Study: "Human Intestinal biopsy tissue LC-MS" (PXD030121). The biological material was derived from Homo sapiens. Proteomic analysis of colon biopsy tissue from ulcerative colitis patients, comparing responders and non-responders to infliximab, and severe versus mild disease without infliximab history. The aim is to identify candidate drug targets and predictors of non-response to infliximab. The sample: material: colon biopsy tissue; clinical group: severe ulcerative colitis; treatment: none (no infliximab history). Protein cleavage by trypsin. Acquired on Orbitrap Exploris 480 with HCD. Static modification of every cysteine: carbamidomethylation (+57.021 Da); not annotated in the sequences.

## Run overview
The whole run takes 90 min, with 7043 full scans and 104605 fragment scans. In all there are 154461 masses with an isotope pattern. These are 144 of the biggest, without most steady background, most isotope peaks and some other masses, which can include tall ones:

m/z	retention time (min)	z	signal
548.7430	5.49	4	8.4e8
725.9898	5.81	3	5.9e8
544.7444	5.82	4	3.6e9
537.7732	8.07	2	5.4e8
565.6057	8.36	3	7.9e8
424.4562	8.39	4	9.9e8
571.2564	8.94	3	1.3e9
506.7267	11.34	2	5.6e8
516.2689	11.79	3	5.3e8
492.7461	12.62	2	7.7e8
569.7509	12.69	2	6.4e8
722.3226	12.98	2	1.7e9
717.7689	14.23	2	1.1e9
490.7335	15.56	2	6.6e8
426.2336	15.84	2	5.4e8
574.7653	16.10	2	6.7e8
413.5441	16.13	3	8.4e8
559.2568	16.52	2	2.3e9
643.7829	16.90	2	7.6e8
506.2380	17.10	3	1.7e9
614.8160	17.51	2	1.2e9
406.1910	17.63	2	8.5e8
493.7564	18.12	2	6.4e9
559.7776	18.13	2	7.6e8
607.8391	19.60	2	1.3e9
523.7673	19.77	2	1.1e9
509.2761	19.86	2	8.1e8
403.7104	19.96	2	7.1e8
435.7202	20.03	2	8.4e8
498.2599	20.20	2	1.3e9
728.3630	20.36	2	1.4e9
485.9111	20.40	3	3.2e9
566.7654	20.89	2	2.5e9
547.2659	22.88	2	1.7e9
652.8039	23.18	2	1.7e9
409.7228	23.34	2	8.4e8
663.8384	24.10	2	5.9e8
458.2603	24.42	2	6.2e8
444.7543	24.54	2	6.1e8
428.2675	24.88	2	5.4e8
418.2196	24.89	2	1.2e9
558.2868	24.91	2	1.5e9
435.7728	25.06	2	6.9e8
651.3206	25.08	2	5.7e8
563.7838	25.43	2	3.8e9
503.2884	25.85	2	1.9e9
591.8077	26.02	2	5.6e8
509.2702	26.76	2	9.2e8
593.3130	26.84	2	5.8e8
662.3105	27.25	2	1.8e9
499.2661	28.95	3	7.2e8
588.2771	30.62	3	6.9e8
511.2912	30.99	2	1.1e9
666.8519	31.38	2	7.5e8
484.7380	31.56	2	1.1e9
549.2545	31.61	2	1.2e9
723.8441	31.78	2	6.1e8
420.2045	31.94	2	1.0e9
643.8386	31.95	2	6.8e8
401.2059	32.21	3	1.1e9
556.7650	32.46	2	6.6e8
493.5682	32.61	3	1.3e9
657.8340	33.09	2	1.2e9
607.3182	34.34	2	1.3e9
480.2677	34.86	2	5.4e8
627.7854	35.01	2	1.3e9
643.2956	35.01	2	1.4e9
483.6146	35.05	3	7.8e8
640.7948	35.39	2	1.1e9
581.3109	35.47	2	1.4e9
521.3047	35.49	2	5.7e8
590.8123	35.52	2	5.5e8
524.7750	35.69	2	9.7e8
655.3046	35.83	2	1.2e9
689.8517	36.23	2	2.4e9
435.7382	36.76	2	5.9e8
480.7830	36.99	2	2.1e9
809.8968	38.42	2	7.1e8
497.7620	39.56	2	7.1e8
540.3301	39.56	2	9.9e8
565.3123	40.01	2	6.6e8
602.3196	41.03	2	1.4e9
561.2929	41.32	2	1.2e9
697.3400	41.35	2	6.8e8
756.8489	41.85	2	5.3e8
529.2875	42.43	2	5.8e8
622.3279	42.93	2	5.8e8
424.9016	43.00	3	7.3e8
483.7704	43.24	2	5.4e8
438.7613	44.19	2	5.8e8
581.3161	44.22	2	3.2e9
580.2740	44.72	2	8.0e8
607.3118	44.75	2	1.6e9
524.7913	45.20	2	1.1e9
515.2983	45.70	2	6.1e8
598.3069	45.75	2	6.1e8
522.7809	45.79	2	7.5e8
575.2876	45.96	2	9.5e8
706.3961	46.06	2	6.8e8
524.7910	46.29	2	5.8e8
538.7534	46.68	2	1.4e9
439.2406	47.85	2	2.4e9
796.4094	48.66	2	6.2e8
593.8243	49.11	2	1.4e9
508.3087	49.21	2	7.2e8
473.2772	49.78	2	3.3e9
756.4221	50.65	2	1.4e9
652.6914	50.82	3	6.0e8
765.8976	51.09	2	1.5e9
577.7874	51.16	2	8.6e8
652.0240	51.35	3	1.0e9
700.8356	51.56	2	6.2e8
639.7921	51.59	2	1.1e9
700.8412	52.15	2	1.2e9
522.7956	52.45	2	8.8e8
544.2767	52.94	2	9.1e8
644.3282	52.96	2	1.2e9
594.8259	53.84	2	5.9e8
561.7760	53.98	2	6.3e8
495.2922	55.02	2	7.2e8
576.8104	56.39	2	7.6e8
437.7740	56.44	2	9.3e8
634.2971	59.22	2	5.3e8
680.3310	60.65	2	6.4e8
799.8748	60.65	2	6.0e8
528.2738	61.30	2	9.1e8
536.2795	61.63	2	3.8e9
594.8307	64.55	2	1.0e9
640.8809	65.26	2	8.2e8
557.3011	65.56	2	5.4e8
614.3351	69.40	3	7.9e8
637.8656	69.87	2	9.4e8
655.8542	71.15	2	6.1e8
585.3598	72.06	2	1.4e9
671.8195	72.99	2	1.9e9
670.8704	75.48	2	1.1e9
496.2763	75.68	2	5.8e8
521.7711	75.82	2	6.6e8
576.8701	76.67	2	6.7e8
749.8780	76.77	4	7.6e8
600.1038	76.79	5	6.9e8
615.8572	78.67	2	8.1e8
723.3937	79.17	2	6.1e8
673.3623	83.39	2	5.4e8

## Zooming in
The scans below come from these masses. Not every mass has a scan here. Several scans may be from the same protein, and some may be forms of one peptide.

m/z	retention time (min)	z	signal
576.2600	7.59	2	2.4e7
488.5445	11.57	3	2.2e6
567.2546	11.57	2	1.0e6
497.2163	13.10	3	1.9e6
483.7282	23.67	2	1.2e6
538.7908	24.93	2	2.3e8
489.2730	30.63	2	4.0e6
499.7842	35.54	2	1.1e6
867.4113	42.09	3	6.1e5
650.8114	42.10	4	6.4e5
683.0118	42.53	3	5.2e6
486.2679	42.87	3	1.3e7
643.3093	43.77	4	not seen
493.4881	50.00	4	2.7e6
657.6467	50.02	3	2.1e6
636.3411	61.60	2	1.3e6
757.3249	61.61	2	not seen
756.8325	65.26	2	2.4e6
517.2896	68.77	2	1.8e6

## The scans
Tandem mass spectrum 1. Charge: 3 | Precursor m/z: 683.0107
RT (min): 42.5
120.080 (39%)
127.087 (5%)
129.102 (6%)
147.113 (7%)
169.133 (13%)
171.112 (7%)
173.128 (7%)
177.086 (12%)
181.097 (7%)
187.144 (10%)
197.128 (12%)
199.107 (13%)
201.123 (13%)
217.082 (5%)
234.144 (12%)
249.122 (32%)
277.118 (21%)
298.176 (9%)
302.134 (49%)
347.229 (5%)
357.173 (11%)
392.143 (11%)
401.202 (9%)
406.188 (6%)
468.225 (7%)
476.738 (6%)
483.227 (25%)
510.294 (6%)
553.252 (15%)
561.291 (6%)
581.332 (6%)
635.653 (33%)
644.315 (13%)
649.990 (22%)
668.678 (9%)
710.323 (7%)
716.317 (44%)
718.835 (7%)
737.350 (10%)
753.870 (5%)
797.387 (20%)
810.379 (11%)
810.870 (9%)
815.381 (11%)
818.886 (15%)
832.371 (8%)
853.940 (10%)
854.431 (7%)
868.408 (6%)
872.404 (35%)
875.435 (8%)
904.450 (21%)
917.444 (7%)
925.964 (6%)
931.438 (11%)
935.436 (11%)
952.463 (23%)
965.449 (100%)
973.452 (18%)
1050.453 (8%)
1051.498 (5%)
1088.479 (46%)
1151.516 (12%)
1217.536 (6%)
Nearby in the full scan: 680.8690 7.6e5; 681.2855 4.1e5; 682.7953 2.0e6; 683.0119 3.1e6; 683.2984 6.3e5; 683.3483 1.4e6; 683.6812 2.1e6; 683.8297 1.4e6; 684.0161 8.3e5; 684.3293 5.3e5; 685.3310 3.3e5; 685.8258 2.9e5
What it could be:
1) VPTISINK(carb)TDGCHAYLSK, probability 85%
Source protein: Adenylyl cyclase-associated protein 1 (CAP1, Q01518)
Assignments:
y1	147.11
y2	234.14
y3	347.23
y4	510.29
y5	581.33
y8	935.44
y8(2+)	468.23
y9	1050.45
y10	1151.52
y12(2+)	718.84
y14(2+)	818.89
y15(2+)	875.44
y16(2+)	925.96
y17(3+)	649.99
b2	197.13
b3	298.18
y1-H2O	129.10
y8-H2O	917.44
y12-NH3(2+)	710.32
y14-NH3(2+)	810.38
a2	169.13

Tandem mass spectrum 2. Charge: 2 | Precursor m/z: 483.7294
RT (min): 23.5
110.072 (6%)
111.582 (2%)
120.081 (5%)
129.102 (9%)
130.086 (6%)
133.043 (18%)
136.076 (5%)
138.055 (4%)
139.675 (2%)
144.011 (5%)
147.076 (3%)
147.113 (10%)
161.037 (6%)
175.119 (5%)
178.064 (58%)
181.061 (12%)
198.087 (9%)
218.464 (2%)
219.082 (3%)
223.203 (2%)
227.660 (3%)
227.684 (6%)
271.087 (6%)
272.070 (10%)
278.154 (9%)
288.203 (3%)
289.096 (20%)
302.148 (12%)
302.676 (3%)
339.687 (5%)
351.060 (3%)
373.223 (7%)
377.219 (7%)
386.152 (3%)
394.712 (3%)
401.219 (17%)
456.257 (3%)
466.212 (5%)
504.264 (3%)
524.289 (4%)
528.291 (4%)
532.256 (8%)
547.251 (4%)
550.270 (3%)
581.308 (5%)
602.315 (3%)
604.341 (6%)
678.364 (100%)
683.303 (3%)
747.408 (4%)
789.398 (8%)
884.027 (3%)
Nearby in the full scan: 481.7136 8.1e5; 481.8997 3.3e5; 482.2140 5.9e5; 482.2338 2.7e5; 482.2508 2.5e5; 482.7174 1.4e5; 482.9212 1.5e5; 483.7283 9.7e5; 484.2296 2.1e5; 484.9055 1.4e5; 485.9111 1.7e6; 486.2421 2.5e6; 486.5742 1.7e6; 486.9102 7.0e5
What it could be:
1) CQPGFVMK, probability 99%
Source protein: Complement receptor type 1 (CR1, P17927)
Assignments:
y1	147.11
y2	278.15
y3	377.22
y4	524.29
y5	581.31
y6	678.36
y6(2+)	339.69
b2	289.10
b3	386.15
y1-H2O	129.10
y1-NH3	130.09
y7-NH3	789.40
b2-H2O	271.09
b2-NH3	272.07
a1	133.04
int PGF	302.15
int PGFV	401.22
int PGFVM	532.26
immonium F	120.08

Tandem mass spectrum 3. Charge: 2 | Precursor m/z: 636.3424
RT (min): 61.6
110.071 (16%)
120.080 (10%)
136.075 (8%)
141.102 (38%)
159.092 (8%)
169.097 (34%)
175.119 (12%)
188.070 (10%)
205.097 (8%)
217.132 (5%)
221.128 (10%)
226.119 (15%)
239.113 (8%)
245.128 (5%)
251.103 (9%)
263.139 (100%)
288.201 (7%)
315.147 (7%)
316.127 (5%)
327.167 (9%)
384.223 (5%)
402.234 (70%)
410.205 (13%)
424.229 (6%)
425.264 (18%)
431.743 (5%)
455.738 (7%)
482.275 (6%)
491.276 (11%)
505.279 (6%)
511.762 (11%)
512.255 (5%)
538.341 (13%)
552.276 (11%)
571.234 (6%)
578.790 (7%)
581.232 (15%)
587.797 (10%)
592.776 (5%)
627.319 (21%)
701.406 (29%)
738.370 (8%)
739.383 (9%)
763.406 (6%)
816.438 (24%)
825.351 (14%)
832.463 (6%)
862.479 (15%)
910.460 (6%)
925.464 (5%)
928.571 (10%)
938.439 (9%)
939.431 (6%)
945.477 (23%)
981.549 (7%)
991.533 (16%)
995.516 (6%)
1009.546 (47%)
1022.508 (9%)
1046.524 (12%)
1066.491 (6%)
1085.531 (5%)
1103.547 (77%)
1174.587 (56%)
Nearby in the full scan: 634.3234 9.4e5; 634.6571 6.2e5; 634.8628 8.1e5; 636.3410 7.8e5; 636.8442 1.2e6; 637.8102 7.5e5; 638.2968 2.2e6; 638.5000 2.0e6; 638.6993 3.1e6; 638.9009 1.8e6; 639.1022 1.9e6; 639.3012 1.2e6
What it could be:
1) HTGKPLEVFPF, probability 99%
Source protein: Complement receptor type 1 (CR1, P17927)
Assignments:
y2	263.14
y3	410.21
b2	239.11
b4	424.23
b7	763.41
b8	862.48
b8(2+)	431.74
b9	1009.55
b9(2+)	505.28
y2-H2O	245.13
b9-H2O	991.53
a9	981.55
int TGKP	384.22
immonium H	110.07
immonium F	120.08

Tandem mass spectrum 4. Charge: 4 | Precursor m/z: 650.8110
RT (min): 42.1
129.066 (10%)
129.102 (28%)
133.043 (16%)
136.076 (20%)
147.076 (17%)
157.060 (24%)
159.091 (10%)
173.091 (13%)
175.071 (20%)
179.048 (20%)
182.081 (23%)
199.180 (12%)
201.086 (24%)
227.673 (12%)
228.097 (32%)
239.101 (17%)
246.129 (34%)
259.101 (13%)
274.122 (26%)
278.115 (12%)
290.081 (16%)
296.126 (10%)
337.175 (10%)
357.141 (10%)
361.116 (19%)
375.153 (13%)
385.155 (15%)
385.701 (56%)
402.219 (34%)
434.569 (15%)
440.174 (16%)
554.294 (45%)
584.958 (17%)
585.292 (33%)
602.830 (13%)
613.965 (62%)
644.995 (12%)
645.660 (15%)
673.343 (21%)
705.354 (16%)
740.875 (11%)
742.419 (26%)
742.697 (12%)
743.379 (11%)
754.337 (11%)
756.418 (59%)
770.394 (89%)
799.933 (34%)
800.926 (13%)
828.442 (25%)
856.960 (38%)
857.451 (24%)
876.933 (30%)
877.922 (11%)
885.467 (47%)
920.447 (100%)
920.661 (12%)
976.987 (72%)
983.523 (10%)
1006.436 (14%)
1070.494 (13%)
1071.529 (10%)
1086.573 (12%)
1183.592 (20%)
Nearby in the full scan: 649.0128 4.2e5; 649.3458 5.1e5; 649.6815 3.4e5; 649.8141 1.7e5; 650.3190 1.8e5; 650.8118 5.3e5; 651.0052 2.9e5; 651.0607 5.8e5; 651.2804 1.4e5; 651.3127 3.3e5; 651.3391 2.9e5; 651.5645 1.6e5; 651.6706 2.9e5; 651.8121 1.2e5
What it could be:
1) SSAECILSGNTAHWSTKPPICQR, probability 90%
Source protein: Complement receptor type 1 (CR1, P17927)
Assignments:
y5	673.34
y5(2+)	337.18
y6	770.39
y6(2+)	385.70
y9	1086.57
y11(2+)	705.35
y12(2+)	740.88
y15(2+)	876.93
y15(3+)	584.96
y16(2+)	920.45
y16(3+)	613.97
y17(2+)	976.99
y19(3+)	742.70
b2	175.07
b4	375.15
b2-H2O	157.06
b3-H2O	228.10
b4-H2O	357.14
a2	147.08
int TA	173.09
int AE	201.09
int SGN	259.10
int CI	274.12
int EC	290.08
int AEC	361.12
immonium C(cam)	133.04
immonium W	159.09
y15(3+) M+1	585.29

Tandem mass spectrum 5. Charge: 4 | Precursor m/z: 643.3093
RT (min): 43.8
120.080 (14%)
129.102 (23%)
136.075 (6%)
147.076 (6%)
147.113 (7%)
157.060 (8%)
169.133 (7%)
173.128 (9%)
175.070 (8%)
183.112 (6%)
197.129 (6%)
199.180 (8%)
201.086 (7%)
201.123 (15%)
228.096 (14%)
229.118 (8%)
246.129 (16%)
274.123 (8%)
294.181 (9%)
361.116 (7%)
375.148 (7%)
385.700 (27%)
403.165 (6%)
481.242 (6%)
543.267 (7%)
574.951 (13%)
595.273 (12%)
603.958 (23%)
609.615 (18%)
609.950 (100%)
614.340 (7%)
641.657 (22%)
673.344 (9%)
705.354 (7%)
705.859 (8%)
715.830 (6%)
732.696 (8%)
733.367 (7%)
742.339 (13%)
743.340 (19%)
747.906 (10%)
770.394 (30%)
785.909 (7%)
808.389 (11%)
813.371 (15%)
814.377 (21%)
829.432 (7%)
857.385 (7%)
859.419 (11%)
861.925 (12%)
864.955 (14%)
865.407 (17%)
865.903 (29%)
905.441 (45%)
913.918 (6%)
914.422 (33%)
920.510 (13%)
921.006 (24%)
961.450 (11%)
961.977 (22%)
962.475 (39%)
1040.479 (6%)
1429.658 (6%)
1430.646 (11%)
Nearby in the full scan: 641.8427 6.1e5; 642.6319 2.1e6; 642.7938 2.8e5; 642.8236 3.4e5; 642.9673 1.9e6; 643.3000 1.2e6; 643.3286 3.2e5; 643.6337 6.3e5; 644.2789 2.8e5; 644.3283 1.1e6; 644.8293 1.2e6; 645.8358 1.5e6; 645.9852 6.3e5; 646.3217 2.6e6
What it could be:
1) SSAECILSGNAAHWSTKPPICQR, probability 90%
Source protein: Complement receptor type 1 (CR1, P17927)
Assignments:
y5	673.34
y6	770.39
y6(2+)	385.70
y11(2+)	705.35
y15(2+)	861.93
y15(3+)	574.95
y16(2+)	905.44
y16(3+)	603.96
y17(2+)	961.98
y17(3+)	641.66
y19(3+)	732.70
b2	175.07
b4	375.15
b2-H2O	157.06
b3-H2O	228.10
b7-H2O	743.34
a2	147.08
int AEC	361.12
int ECI	403.17
y11(2+) M+1	705.86
y17(2+) M+1	962.48

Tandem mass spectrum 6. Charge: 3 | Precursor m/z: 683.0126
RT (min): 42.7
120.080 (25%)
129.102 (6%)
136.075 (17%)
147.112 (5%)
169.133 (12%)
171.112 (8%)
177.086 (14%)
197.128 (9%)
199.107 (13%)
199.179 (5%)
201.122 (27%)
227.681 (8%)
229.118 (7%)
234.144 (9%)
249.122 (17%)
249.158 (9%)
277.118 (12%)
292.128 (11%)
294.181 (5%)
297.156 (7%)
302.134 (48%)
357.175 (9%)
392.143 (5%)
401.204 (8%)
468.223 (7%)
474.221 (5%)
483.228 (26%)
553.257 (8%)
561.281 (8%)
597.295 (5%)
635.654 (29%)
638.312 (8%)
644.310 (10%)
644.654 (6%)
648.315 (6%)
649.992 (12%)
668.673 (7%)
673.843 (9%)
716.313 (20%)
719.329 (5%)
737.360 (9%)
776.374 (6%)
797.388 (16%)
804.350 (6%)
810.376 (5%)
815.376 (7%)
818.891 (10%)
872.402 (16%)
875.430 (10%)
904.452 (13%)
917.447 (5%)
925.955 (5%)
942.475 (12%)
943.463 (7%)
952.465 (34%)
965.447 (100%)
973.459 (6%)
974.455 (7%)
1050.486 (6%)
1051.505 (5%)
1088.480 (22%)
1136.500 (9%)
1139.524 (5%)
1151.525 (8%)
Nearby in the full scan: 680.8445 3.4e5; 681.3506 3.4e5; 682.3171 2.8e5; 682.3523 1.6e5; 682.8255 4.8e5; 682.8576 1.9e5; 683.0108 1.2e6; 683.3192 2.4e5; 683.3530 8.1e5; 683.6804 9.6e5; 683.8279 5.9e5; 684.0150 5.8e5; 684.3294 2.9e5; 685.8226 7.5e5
What it could be:
1) VPTISINK(carb)TDGCHAYLSK, probability 35%
Source protein: Adenylyl cyclase-associated protein 1 (CAP1, Q01518), if the peptide is right
Assignments:
y1	147.11
y2	234.14
y8(2+)	468.22
y14(2+)	818.89
y15(2+)	875.43
y16(2+)	925.96
y17(3+)	649.99
b2	197.13
y1-H2O	129.10
y14-NH3(2+)	810.38
a2	169.13
immonium Y	136.08

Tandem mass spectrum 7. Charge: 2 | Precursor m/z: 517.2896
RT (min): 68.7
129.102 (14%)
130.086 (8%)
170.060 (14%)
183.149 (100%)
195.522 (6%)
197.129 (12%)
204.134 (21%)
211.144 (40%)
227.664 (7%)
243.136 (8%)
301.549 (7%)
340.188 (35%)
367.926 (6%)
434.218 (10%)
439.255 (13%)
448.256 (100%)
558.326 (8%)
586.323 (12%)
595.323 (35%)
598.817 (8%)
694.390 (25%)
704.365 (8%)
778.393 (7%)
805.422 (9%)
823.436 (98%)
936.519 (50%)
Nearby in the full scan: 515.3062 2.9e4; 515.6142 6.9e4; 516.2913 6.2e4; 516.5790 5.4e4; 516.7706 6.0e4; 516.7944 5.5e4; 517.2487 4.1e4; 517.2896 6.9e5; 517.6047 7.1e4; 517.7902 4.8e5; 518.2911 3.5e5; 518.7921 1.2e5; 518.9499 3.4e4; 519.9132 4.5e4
What it could be:
1) PLEVFPFGK, probability 99%
Source protein: Complement receptor type 1 (CR1, P17927)
Assignments:
y2	204.13
y4	448.26
y5	595.32
y6	694.39
y7	823.44
y8	936.52
b2	211.14
b3	340.19
b4	439.26
b5	586.32
y1-H2O	129.10
y1-NH3	130.09
y7-H2O	805.42
a2	183.15
a5	558.33
int LE	243.14

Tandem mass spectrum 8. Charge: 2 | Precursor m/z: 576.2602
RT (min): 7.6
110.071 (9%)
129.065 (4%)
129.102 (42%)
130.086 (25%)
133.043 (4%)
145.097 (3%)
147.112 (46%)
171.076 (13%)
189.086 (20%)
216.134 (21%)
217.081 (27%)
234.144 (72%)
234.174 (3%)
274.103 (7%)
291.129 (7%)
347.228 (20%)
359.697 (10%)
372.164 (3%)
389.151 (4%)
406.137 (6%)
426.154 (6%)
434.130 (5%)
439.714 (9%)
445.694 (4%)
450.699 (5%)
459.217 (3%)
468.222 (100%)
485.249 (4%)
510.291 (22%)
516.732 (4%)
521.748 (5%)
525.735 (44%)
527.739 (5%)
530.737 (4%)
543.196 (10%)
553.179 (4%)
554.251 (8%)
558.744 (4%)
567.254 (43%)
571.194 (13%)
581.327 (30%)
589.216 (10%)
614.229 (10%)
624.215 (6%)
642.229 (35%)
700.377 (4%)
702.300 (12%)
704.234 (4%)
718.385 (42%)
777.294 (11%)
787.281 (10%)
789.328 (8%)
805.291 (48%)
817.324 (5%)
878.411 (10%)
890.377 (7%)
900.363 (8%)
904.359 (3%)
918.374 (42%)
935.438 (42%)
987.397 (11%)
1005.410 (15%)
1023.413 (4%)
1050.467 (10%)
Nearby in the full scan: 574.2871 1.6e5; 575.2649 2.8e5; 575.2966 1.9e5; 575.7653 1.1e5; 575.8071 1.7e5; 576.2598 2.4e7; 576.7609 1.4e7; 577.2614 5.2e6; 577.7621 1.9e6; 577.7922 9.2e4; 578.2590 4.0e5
Relative to scan 1, the neutral mass is about 895.50 Da lighter. The peaks in common include scan 1's y1, y2, y3, y4, y5, y8, y8(2+) and y9.
What it could be:
1) TDGCHAYLSK, probability 99%
Source protein: Adenylyl cyclase-associated protein 1 (CAP1, Q01518)
Assignments:
y1	147.11
y2	234.14
y3	347.23
y4	510.29
y5	581.33
y6	718.39
y6(2+)	359.70
y7	878.41
y7(2+)	439.71
y8	935.44
y8(2+)	468.22
y9	1050.47
y9(2+)	525.74
b2	217.08
b3	274.10
b4	434.13
b5	571.19
b6	642.23
b7	805.29
b8	918.37
b9	1005.41
y1-H2O	129.10
y1-NH3	130.09
y2-H2O	216.13
y6-H2O	700.38
y8-H2O(2+)	459.22
y9-H2O(2+)	516.73
b5-H2O	553.18
b6-H2O	624.22
b7-H2O	787.28
b8-H2O	900.36
b9-H2O	987.40
a2	189.09
a4	406.14
a5	543.20
a7	777.29
a8	890.38
precursor-H2O(2+)	567.25
int HAY	372.16
int GCHA	426.15
int HAYL	485.25
immonium H	110.07
immonium C(cam)	133.04

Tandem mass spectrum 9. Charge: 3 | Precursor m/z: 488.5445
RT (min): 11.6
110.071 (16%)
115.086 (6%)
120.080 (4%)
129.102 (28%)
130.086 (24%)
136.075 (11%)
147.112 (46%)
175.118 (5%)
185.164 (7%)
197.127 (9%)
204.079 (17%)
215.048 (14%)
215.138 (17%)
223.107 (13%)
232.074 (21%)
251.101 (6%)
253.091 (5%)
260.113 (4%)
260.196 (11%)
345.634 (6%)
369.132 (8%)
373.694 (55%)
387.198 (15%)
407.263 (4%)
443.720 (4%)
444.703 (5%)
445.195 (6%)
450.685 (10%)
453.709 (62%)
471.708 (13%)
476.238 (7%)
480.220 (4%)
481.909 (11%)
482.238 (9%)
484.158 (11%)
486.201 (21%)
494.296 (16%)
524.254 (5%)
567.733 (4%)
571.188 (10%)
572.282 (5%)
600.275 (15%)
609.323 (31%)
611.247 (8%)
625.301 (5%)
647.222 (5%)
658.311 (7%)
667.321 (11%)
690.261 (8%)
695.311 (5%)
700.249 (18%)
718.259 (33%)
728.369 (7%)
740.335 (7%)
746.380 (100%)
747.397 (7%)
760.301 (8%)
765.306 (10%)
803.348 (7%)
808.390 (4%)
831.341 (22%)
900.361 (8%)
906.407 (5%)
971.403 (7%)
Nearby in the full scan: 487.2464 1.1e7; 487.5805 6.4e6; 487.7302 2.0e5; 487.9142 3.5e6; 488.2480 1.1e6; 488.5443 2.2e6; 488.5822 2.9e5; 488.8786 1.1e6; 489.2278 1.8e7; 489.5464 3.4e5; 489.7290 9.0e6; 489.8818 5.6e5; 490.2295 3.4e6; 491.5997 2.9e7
What it could be:
1) EISYACDTHPDR, probability 99%
Source protein: Complement receptor type 1 (CR1, P17927)
Assignments:
y1	175.12
y3	387.20
y4	524.25
y5	625.30
y6	740.34
y7	900.36
y7(2+)	450.69
y8	971.40
y8(2+)	486.20
y9(2+)	567.73
y10(2+)	611.25
a2	215.14
immonium H	110.07
immonium Y	136.08

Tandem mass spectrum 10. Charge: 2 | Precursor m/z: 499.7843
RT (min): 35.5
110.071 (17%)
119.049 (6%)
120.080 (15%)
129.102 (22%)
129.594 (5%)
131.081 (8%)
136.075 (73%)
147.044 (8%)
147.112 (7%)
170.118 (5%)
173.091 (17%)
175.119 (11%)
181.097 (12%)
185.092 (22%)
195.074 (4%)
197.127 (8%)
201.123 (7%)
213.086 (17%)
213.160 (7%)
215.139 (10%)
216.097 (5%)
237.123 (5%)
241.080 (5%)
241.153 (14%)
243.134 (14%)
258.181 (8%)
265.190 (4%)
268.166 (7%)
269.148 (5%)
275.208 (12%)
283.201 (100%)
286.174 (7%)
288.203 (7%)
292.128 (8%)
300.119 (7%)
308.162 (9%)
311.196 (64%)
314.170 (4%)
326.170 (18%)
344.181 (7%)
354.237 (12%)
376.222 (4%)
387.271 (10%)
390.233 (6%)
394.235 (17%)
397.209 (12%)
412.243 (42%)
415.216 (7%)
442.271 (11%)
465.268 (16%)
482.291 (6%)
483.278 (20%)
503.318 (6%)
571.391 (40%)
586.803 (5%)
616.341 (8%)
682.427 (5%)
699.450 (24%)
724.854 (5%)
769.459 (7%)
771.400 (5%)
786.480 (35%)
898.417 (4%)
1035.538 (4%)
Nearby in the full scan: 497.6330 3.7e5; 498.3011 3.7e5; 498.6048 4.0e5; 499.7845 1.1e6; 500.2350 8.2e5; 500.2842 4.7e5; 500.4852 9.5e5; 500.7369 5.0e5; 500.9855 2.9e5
What it could be:
1) DPSQALVLR, probability 99%
Source protein: Ras and Rab interactor-like protein (RINL, Q6ZS11)
Assignments:
y1	175.12
y2	288.20
y3	387.27
y5	571.39
y6	699.45
y7	786.48
y8(2+)	442.27
b2	213.09
b3	300.12
y6-NH3	682.43
y7-NH3	769.46
b2-H2O	195.07
a2	185.09

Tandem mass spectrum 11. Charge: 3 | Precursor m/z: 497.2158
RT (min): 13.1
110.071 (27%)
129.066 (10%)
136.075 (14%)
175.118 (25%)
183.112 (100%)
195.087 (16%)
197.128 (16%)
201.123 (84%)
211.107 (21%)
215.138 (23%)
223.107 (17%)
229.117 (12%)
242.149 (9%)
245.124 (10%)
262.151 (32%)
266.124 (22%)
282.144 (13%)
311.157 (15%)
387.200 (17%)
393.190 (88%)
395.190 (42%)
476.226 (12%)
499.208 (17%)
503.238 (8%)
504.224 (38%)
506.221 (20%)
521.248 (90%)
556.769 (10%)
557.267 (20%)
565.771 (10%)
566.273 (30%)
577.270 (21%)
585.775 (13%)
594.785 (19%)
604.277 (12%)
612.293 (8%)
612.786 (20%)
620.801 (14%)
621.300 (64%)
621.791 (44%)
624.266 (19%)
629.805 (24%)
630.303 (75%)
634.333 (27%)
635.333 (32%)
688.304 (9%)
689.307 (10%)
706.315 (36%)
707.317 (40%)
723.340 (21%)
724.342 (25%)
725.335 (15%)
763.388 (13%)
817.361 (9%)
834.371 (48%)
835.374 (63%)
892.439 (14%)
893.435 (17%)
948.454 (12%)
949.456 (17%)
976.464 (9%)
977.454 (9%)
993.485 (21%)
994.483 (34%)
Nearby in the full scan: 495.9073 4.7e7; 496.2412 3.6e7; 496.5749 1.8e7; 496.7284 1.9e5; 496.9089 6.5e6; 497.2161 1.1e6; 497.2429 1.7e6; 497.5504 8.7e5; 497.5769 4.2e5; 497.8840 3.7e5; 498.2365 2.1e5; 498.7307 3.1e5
What it could be:
1) EISYTCDPHPDR, probability 90%
Source protein: Complement receptor type 1 (CR1, P17927)
Assignments:
y1	175.12
y3	387.20
y5	621.30
y5(2+)	311.16
y8(2+)	499.21
y10(2+)	624.27
y5-NH3	604.28
a2	215.14
immonium H	110.07
immonium Y	136.08

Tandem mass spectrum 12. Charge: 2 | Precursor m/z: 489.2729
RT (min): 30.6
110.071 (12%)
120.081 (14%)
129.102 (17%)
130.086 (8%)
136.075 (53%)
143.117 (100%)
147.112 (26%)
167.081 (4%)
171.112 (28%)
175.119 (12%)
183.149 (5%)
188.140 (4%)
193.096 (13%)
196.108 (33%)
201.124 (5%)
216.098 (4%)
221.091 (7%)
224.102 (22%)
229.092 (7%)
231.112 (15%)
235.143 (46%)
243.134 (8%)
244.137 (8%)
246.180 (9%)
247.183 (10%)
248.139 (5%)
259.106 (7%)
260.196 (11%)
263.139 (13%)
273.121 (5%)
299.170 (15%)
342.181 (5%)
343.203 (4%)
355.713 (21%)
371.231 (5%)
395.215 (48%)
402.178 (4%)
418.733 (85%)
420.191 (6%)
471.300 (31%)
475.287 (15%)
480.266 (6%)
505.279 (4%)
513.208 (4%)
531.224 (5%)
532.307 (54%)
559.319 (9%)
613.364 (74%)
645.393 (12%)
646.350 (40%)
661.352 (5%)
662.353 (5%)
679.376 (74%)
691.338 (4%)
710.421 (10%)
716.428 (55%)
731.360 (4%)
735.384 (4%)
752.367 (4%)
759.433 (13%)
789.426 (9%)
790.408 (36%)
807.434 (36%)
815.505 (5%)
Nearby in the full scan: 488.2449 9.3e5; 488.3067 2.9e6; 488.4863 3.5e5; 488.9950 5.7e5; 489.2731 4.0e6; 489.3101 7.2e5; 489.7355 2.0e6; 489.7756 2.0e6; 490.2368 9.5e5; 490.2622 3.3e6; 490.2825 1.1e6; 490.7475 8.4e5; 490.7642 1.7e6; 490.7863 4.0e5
What it could be:
1) GIQFGSQIK, probability 99%
Source protein: Complement receptor type 1 (CR1, P17927)
Assignments:
y1	147.11
y2	260.20
y4	475.29
y5	532.31
y6	679.38
y7	807.43
b2	171.11
b3	299.17
y1-H2O	129.10
y1-NH3	130.09
y3-NH3	371.23
y6-NH3	662.35
y7-H2O	789.43
y7-NH3	790.41
y7-H2O(2+)	395.22
a2	143.12
precursor-H2O(2+)	480.27
int SQ	216.10
int GSQ	273.12
immonium F	120.08

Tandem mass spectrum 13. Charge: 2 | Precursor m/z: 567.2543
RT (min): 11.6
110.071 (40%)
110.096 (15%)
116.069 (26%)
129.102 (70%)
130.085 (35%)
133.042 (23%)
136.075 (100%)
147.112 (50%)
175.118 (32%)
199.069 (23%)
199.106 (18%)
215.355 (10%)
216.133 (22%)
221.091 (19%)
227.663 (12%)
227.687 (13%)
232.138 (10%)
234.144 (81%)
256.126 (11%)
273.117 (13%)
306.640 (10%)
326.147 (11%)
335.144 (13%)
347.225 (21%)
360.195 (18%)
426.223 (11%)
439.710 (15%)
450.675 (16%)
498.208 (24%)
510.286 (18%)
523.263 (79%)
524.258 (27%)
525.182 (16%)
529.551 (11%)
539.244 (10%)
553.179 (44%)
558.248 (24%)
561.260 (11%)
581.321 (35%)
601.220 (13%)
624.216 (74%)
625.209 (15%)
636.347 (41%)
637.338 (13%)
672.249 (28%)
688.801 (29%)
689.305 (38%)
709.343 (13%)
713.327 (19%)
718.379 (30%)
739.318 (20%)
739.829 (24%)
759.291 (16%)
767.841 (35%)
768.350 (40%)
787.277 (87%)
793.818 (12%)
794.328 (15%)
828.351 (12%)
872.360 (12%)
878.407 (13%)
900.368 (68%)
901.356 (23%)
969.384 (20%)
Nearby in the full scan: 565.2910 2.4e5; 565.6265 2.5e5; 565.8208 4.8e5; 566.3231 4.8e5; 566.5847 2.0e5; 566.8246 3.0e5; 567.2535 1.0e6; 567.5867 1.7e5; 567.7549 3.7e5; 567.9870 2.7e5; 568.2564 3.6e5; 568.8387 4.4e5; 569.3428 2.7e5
What it could be:
1) T(-h2o)DGCHAYLSK, probability 50%
2) TD(-h2o)GCHAYLSK, probability 40%
The doubt is over which residue is modified.
Source protein: Adenylyl cyclase-associated protein 1 (CAP1, Q01518)
Assignments, assuming the first:
y1	147.11
y2	234.14
y3	347.23
y4	510.29
y5	581.32
y6	718.38
y7	878.41
y7(2+)	439.71
b2	199.07
b5	553.18
b6	624.22
b7	787.28
b8	900.37
b8(2+)	450.68
y1-H2O	129.10
y1-NH3	130.09
y2-H2O	216.13
b9-H2O	969.38
a5	525.18
a8	872.36
precursor-H2O(2+)	558.25
immonium H	110.07
immonium C(cam)	133.04
immonium Y	136.08

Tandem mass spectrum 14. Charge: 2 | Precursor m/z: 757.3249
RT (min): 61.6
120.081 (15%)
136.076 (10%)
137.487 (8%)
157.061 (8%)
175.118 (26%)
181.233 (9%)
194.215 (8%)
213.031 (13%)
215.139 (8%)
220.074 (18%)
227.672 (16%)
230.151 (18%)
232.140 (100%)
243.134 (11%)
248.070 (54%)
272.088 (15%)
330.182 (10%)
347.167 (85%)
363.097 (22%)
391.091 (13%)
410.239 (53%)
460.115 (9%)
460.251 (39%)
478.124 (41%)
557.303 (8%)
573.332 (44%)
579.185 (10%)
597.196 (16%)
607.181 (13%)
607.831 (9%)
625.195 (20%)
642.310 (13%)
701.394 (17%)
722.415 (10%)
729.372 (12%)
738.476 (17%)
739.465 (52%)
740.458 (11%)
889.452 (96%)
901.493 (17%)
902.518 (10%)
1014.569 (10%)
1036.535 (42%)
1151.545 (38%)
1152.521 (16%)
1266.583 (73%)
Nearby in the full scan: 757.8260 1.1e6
What it could be:
1) SCDDFMGQLLN(deam)GR, probability 99%
Source protein: Complement receptor type 1 (CR1, P17927)
Assignments:
y1	175.12
y2	232.14
y3	347.17
y4	460.25
y5	573.33
y6	701.39
y8	889.45
y9	1036.54
y10	1151.55
y11	1266.58
b2	248.07
b3	363.10
b4	478.12
b5	625.20
b4-H2O	460.12
b5-H2O	607.18
a2	220.07
a5	597.20
int CDD	391.09
immonium F	120.08

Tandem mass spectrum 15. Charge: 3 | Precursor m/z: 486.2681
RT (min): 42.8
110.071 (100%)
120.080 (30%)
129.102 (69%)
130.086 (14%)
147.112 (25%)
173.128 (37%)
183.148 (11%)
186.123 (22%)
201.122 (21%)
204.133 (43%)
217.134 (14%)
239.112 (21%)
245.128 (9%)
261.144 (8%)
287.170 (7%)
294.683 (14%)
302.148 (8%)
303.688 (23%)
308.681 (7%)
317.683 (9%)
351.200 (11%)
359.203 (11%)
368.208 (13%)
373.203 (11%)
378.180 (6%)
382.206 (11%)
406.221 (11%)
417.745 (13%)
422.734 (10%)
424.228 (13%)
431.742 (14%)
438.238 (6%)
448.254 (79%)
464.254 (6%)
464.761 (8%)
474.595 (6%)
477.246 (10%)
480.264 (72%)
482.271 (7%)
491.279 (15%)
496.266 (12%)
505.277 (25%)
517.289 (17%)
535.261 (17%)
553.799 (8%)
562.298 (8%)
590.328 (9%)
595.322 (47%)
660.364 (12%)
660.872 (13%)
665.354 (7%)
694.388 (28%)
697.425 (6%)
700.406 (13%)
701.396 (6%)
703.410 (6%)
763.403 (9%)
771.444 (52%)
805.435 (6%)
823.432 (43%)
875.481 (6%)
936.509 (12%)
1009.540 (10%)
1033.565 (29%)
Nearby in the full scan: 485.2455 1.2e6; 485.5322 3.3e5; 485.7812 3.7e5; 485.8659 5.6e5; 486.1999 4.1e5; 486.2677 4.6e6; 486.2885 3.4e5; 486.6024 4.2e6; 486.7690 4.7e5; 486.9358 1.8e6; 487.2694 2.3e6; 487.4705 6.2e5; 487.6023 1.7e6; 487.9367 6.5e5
Against scan 3, the neutral mass is about 185.11 Da heavier. Shared peaks include that scan's b2, b4, b7, b8(2+), b9 and b9(2+). Shifted by that mass: scan 3's y2 to 448.25 (y4 here), y3 to 595.32 (y5 here).
What it could be:
1) HTGKPLEVFPFGK, probability 99%
Source protein: Complement receptor type 1 (CR1, P17927)
Assignments:
y1	147.11
y2	204.13
y3	351.20
y4	448.25
y5	595.32
y6	694.39
y7	823.43
y8	936.51
y9	1033.57
y9(2+)	517.29
y12(2+)	660.36
b2	239.11
b4	424.23
b5(2+)	261.14
b6(2+)	317.68
b7	763.40
b7(2+)	382.21
b8(2+)	431.74
b9	1009.54
b9(2+)	505.28
b10(2+)	553.80
y1-H2O	129.10
y1-NH3	130.09
y2-H2O	186.12
b4-H2O	406.22
b6-H2O(2+)	308.68
b7-H2O(2+)	373.20
b8-H2O(2+)	422.73
b9-H2O(2+)	496.27
precursor-H2O(3+)	480.26
int FP-CO	217.13
int FP	245.13
int TGK	287.17
int PFG	302.15
immonium H	110.07
immonium F	120.08
y12(2+) M+1	660.87

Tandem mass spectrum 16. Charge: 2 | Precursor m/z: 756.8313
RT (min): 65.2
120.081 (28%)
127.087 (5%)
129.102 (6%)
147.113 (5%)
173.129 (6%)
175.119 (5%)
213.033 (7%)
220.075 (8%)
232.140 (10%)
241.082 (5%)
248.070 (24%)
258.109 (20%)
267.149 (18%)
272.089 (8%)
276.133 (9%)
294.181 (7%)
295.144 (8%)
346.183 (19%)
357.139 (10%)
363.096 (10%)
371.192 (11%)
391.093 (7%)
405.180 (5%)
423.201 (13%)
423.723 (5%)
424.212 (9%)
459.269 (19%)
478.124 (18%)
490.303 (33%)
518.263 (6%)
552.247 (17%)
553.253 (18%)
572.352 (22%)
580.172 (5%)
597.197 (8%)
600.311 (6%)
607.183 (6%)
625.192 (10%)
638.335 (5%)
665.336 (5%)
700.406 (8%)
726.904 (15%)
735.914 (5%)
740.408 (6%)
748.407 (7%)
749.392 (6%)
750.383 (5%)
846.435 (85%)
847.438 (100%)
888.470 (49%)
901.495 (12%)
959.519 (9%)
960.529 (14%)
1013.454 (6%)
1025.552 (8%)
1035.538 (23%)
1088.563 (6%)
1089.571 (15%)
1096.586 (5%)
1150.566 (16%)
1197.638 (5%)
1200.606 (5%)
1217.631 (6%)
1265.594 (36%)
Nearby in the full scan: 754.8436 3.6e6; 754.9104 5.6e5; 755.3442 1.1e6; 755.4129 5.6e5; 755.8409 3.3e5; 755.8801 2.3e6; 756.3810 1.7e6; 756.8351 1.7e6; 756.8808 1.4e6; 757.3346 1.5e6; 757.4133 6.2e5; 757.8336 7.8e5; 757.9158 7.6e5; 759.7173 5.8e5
Relative to scan 14, the neutral mass is about 0.99 Da lighter. Shared peaks include scan 14's b2, b3, b4, b5, y1 and y2. Shifted by that mass: scan 14's y3 to 346.18, y4 to 459.27, y5 to 572.35, y6 to 700.41, y8 to 888.47.
What it could be:
1) SCDDFMGQLLNGR, probability 99%
Source protein: Complement receptor type 1 (CR1, P17927)
Assignments:
y1	175.12
y2	232.14
y3	346.18
y4	459.27
y5	572.35
y6	700.41
y8	888.47
y9	1035.54
y10	1150.57
y11	1265.59
b2	248.07
b3	363.10
b4	478.12
b5	625.19
y7-NH3	740.41
b5-H2O	607.18
a2	220.08
a5	597.20
int CDD	391.09
immonium F	120.08
Probably co-isolated: FFQELPGSDPVFK, charge 2, m/z 755.88; its peaks: y1 147.11, y2 294.18, b2 295.14, b3 423.20, y4 490.30, b4 552.25, y8 846.44, y9 959.52, y10 1088.56

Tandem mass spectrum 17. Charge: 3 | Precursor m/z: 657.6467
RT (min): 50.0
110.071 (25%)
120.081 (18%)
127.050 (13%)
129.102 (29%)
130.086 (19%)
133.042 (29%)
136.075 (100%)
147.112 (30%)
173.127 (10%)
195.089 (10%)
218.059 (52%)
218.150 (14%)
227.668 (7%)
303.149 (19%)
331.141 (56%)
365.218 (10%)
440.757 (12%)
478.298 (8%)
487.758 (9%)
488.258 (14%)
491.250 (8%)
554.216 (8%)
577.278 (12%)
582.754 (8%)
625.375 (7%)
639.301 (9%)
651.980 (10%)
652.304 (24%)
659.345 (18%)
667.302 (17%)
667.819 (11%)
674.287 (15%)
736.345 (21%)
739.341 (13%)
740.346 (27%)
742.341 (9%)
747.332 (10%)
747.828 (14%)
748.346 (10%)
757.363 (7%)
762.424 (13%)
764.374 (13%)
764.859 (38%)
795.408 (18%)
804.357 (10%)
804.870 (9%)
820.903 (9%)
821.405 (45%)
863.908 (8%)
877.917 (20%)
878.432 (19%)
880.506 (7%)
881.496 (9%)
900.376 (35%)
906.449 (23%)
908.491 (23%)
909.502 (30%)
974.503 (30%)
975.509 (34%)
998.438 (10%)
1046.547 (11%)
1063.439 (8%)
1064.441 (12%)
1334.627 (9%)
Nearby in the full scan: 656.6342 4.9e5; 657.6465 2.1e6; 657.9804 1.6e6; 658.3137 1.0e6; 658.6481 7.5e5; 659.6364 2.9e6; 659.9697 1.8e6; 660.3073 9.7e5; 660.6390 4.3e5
What it could be:
1) CGILGHCQAPDHFLFAK, probability 99%
Source protein: Complement receptor type 1 (CR1, P17927)
Assignments:
y1	147.11
y2	218.15
y3	365.22
y4	478.30
y5	625.38
y6	762.42
y8	974.50
y8(2+)	487.76
y13(2+)	764.37
y14(2+)	820.90
b2	218.06
b3	331.14
b13(2+)	747.33
y1-H2O	129.10
y1-NH3	130.09
a1	133.04
a3	303.15
precursor-NH3(3+)	651.98
int PDHFLF	757.36
immonium H	110.07
immonium F	120.08
b13(2+) M+1	747.83
y8 M+1	975.51

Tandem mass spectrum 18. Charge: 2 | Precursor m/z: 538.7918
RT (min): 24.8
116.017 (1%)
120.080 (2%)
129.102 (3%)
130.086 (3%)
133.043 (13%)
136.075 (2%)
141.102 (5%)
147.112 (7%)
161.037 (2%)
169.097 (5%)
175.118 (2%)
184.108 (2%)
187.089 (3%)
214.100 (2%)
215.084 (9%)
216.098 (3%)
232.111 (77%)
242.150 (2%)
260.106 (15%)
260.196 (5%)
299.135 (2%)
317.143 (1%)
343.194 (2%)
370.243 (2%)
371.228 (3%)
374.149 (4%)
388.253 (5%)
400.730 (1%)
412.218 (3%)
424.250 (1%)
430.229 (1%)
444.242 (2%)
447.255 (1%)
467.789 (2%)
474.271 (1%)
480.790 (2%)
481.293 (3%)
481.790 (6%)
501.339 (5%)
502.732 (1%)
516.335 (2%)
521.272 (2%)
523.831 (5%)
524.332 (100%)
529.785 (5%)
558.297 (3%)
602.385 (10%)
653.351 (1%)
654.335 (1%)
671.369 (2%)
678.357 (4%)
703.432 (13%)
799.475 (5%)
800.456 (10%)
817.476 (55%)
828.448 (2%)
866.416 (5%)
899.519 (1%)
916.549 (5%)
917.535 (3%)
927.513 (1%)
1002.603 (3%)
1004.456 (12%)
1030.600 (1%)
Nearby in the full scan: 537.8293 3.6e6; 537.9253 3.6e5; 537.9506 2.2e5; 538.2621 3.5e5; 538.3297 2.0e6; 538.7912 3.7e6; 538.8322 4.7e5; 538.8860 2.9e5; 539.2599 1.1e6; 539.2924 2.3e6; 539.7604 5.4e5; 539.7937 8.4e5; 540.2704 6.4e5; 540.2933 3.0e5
What it could be:
1) CVNTTLQIK, probability 99%
Source protein: Adenylyl cyclase-associated protein 1 (CAP1, Q01518)
Assignments:
y1	147.11
y2	260.20
y3	388.25
y4	501.34
y5	602.39
y6	703.43
y7	817.48
y8	916.55
b2	260.11
b3	374.15
y1-H2O	129.10
y1-NH3	130.09
y3-H2O	370.24
y3-NH3	371.23
y7-NH3	800.46
y7-NH3(2+)	400.73
y8-NH3	899.52
a1	133.04
a2	232.11
precursor-H2O(2+)	529.79
int NT	216.10
int LQ	242.15
int NTT-H2O	299.14
int NTT	317.14
int TLQ	343.19
int NTTL	430.23
int TTLQ	444.24

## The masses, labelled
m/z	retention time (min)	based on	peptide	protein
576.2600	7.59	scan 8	TDGCHAYLSK	CAP1
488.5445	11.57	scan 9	EISYACDTHPDR	CR1
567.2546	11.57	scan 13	T(-h2o)DGCHAYLSK (site uncertain)	CAP1
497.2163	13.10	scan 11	EISYTCDPHPDR	CR1
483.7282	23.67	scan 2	CQPGFVMK	CR1
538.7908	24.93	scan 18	CVNTTLQIK	CAP1
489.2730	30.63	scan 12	GIQFGSQIK	CR1
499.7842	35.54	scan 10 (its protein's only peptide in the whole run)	DPSQALVLR	RINL (rests on one peptide)
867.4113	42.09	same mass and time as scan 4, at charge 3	SSAECILSGNTAHWSTKPPICQR	CR1
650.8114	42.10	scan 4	SSAECILSGNTAHWSTKPPICQR	CR1
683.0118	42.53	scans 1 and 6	VPTISINK(carb)TDGCHAYLSK	CAP1
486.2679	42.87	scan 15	HTGKPLEVFPFGK	CR1
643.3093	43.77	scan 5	SSAECILSGNAAHWSTKPPICQR	CR1
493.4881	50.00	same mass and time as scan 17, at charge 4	CGILGHCQAPDHFLFAK	CR1
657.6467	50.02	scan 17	CGILGHCQAPDHFLFAK	CR1
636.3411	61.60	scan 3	HTGKPLEVFPF	CR1
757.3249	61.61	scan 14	SCDDFMGQLLN(deam)GR	CR1
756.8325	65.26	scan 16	SCDDFMGQLLNGR	CR1
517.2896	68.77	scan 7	PLEVFPFGK	CR1

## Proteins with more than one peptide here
- Scans 1, 8, 13 and 18: 3 peptides of Adenylyl cyclase-associated protein 1 (CAP1, Q01518). These scans cover residues 356-364 and 405-422 of its 475 residues. Scan 6 may belong here too.
- Scans 2, 3, 4, 5, 7, 9, 11, 12, 14, 15, 16 and 17: 11 peptides of Complement receptor type 1 (CR1, P17927). These scans cover residues 120-128, 266-273, 357-369, 432-444, 487-503, 591-613, 1041-1063, 1345-1356 and 1798-1809 of its 2039 residues.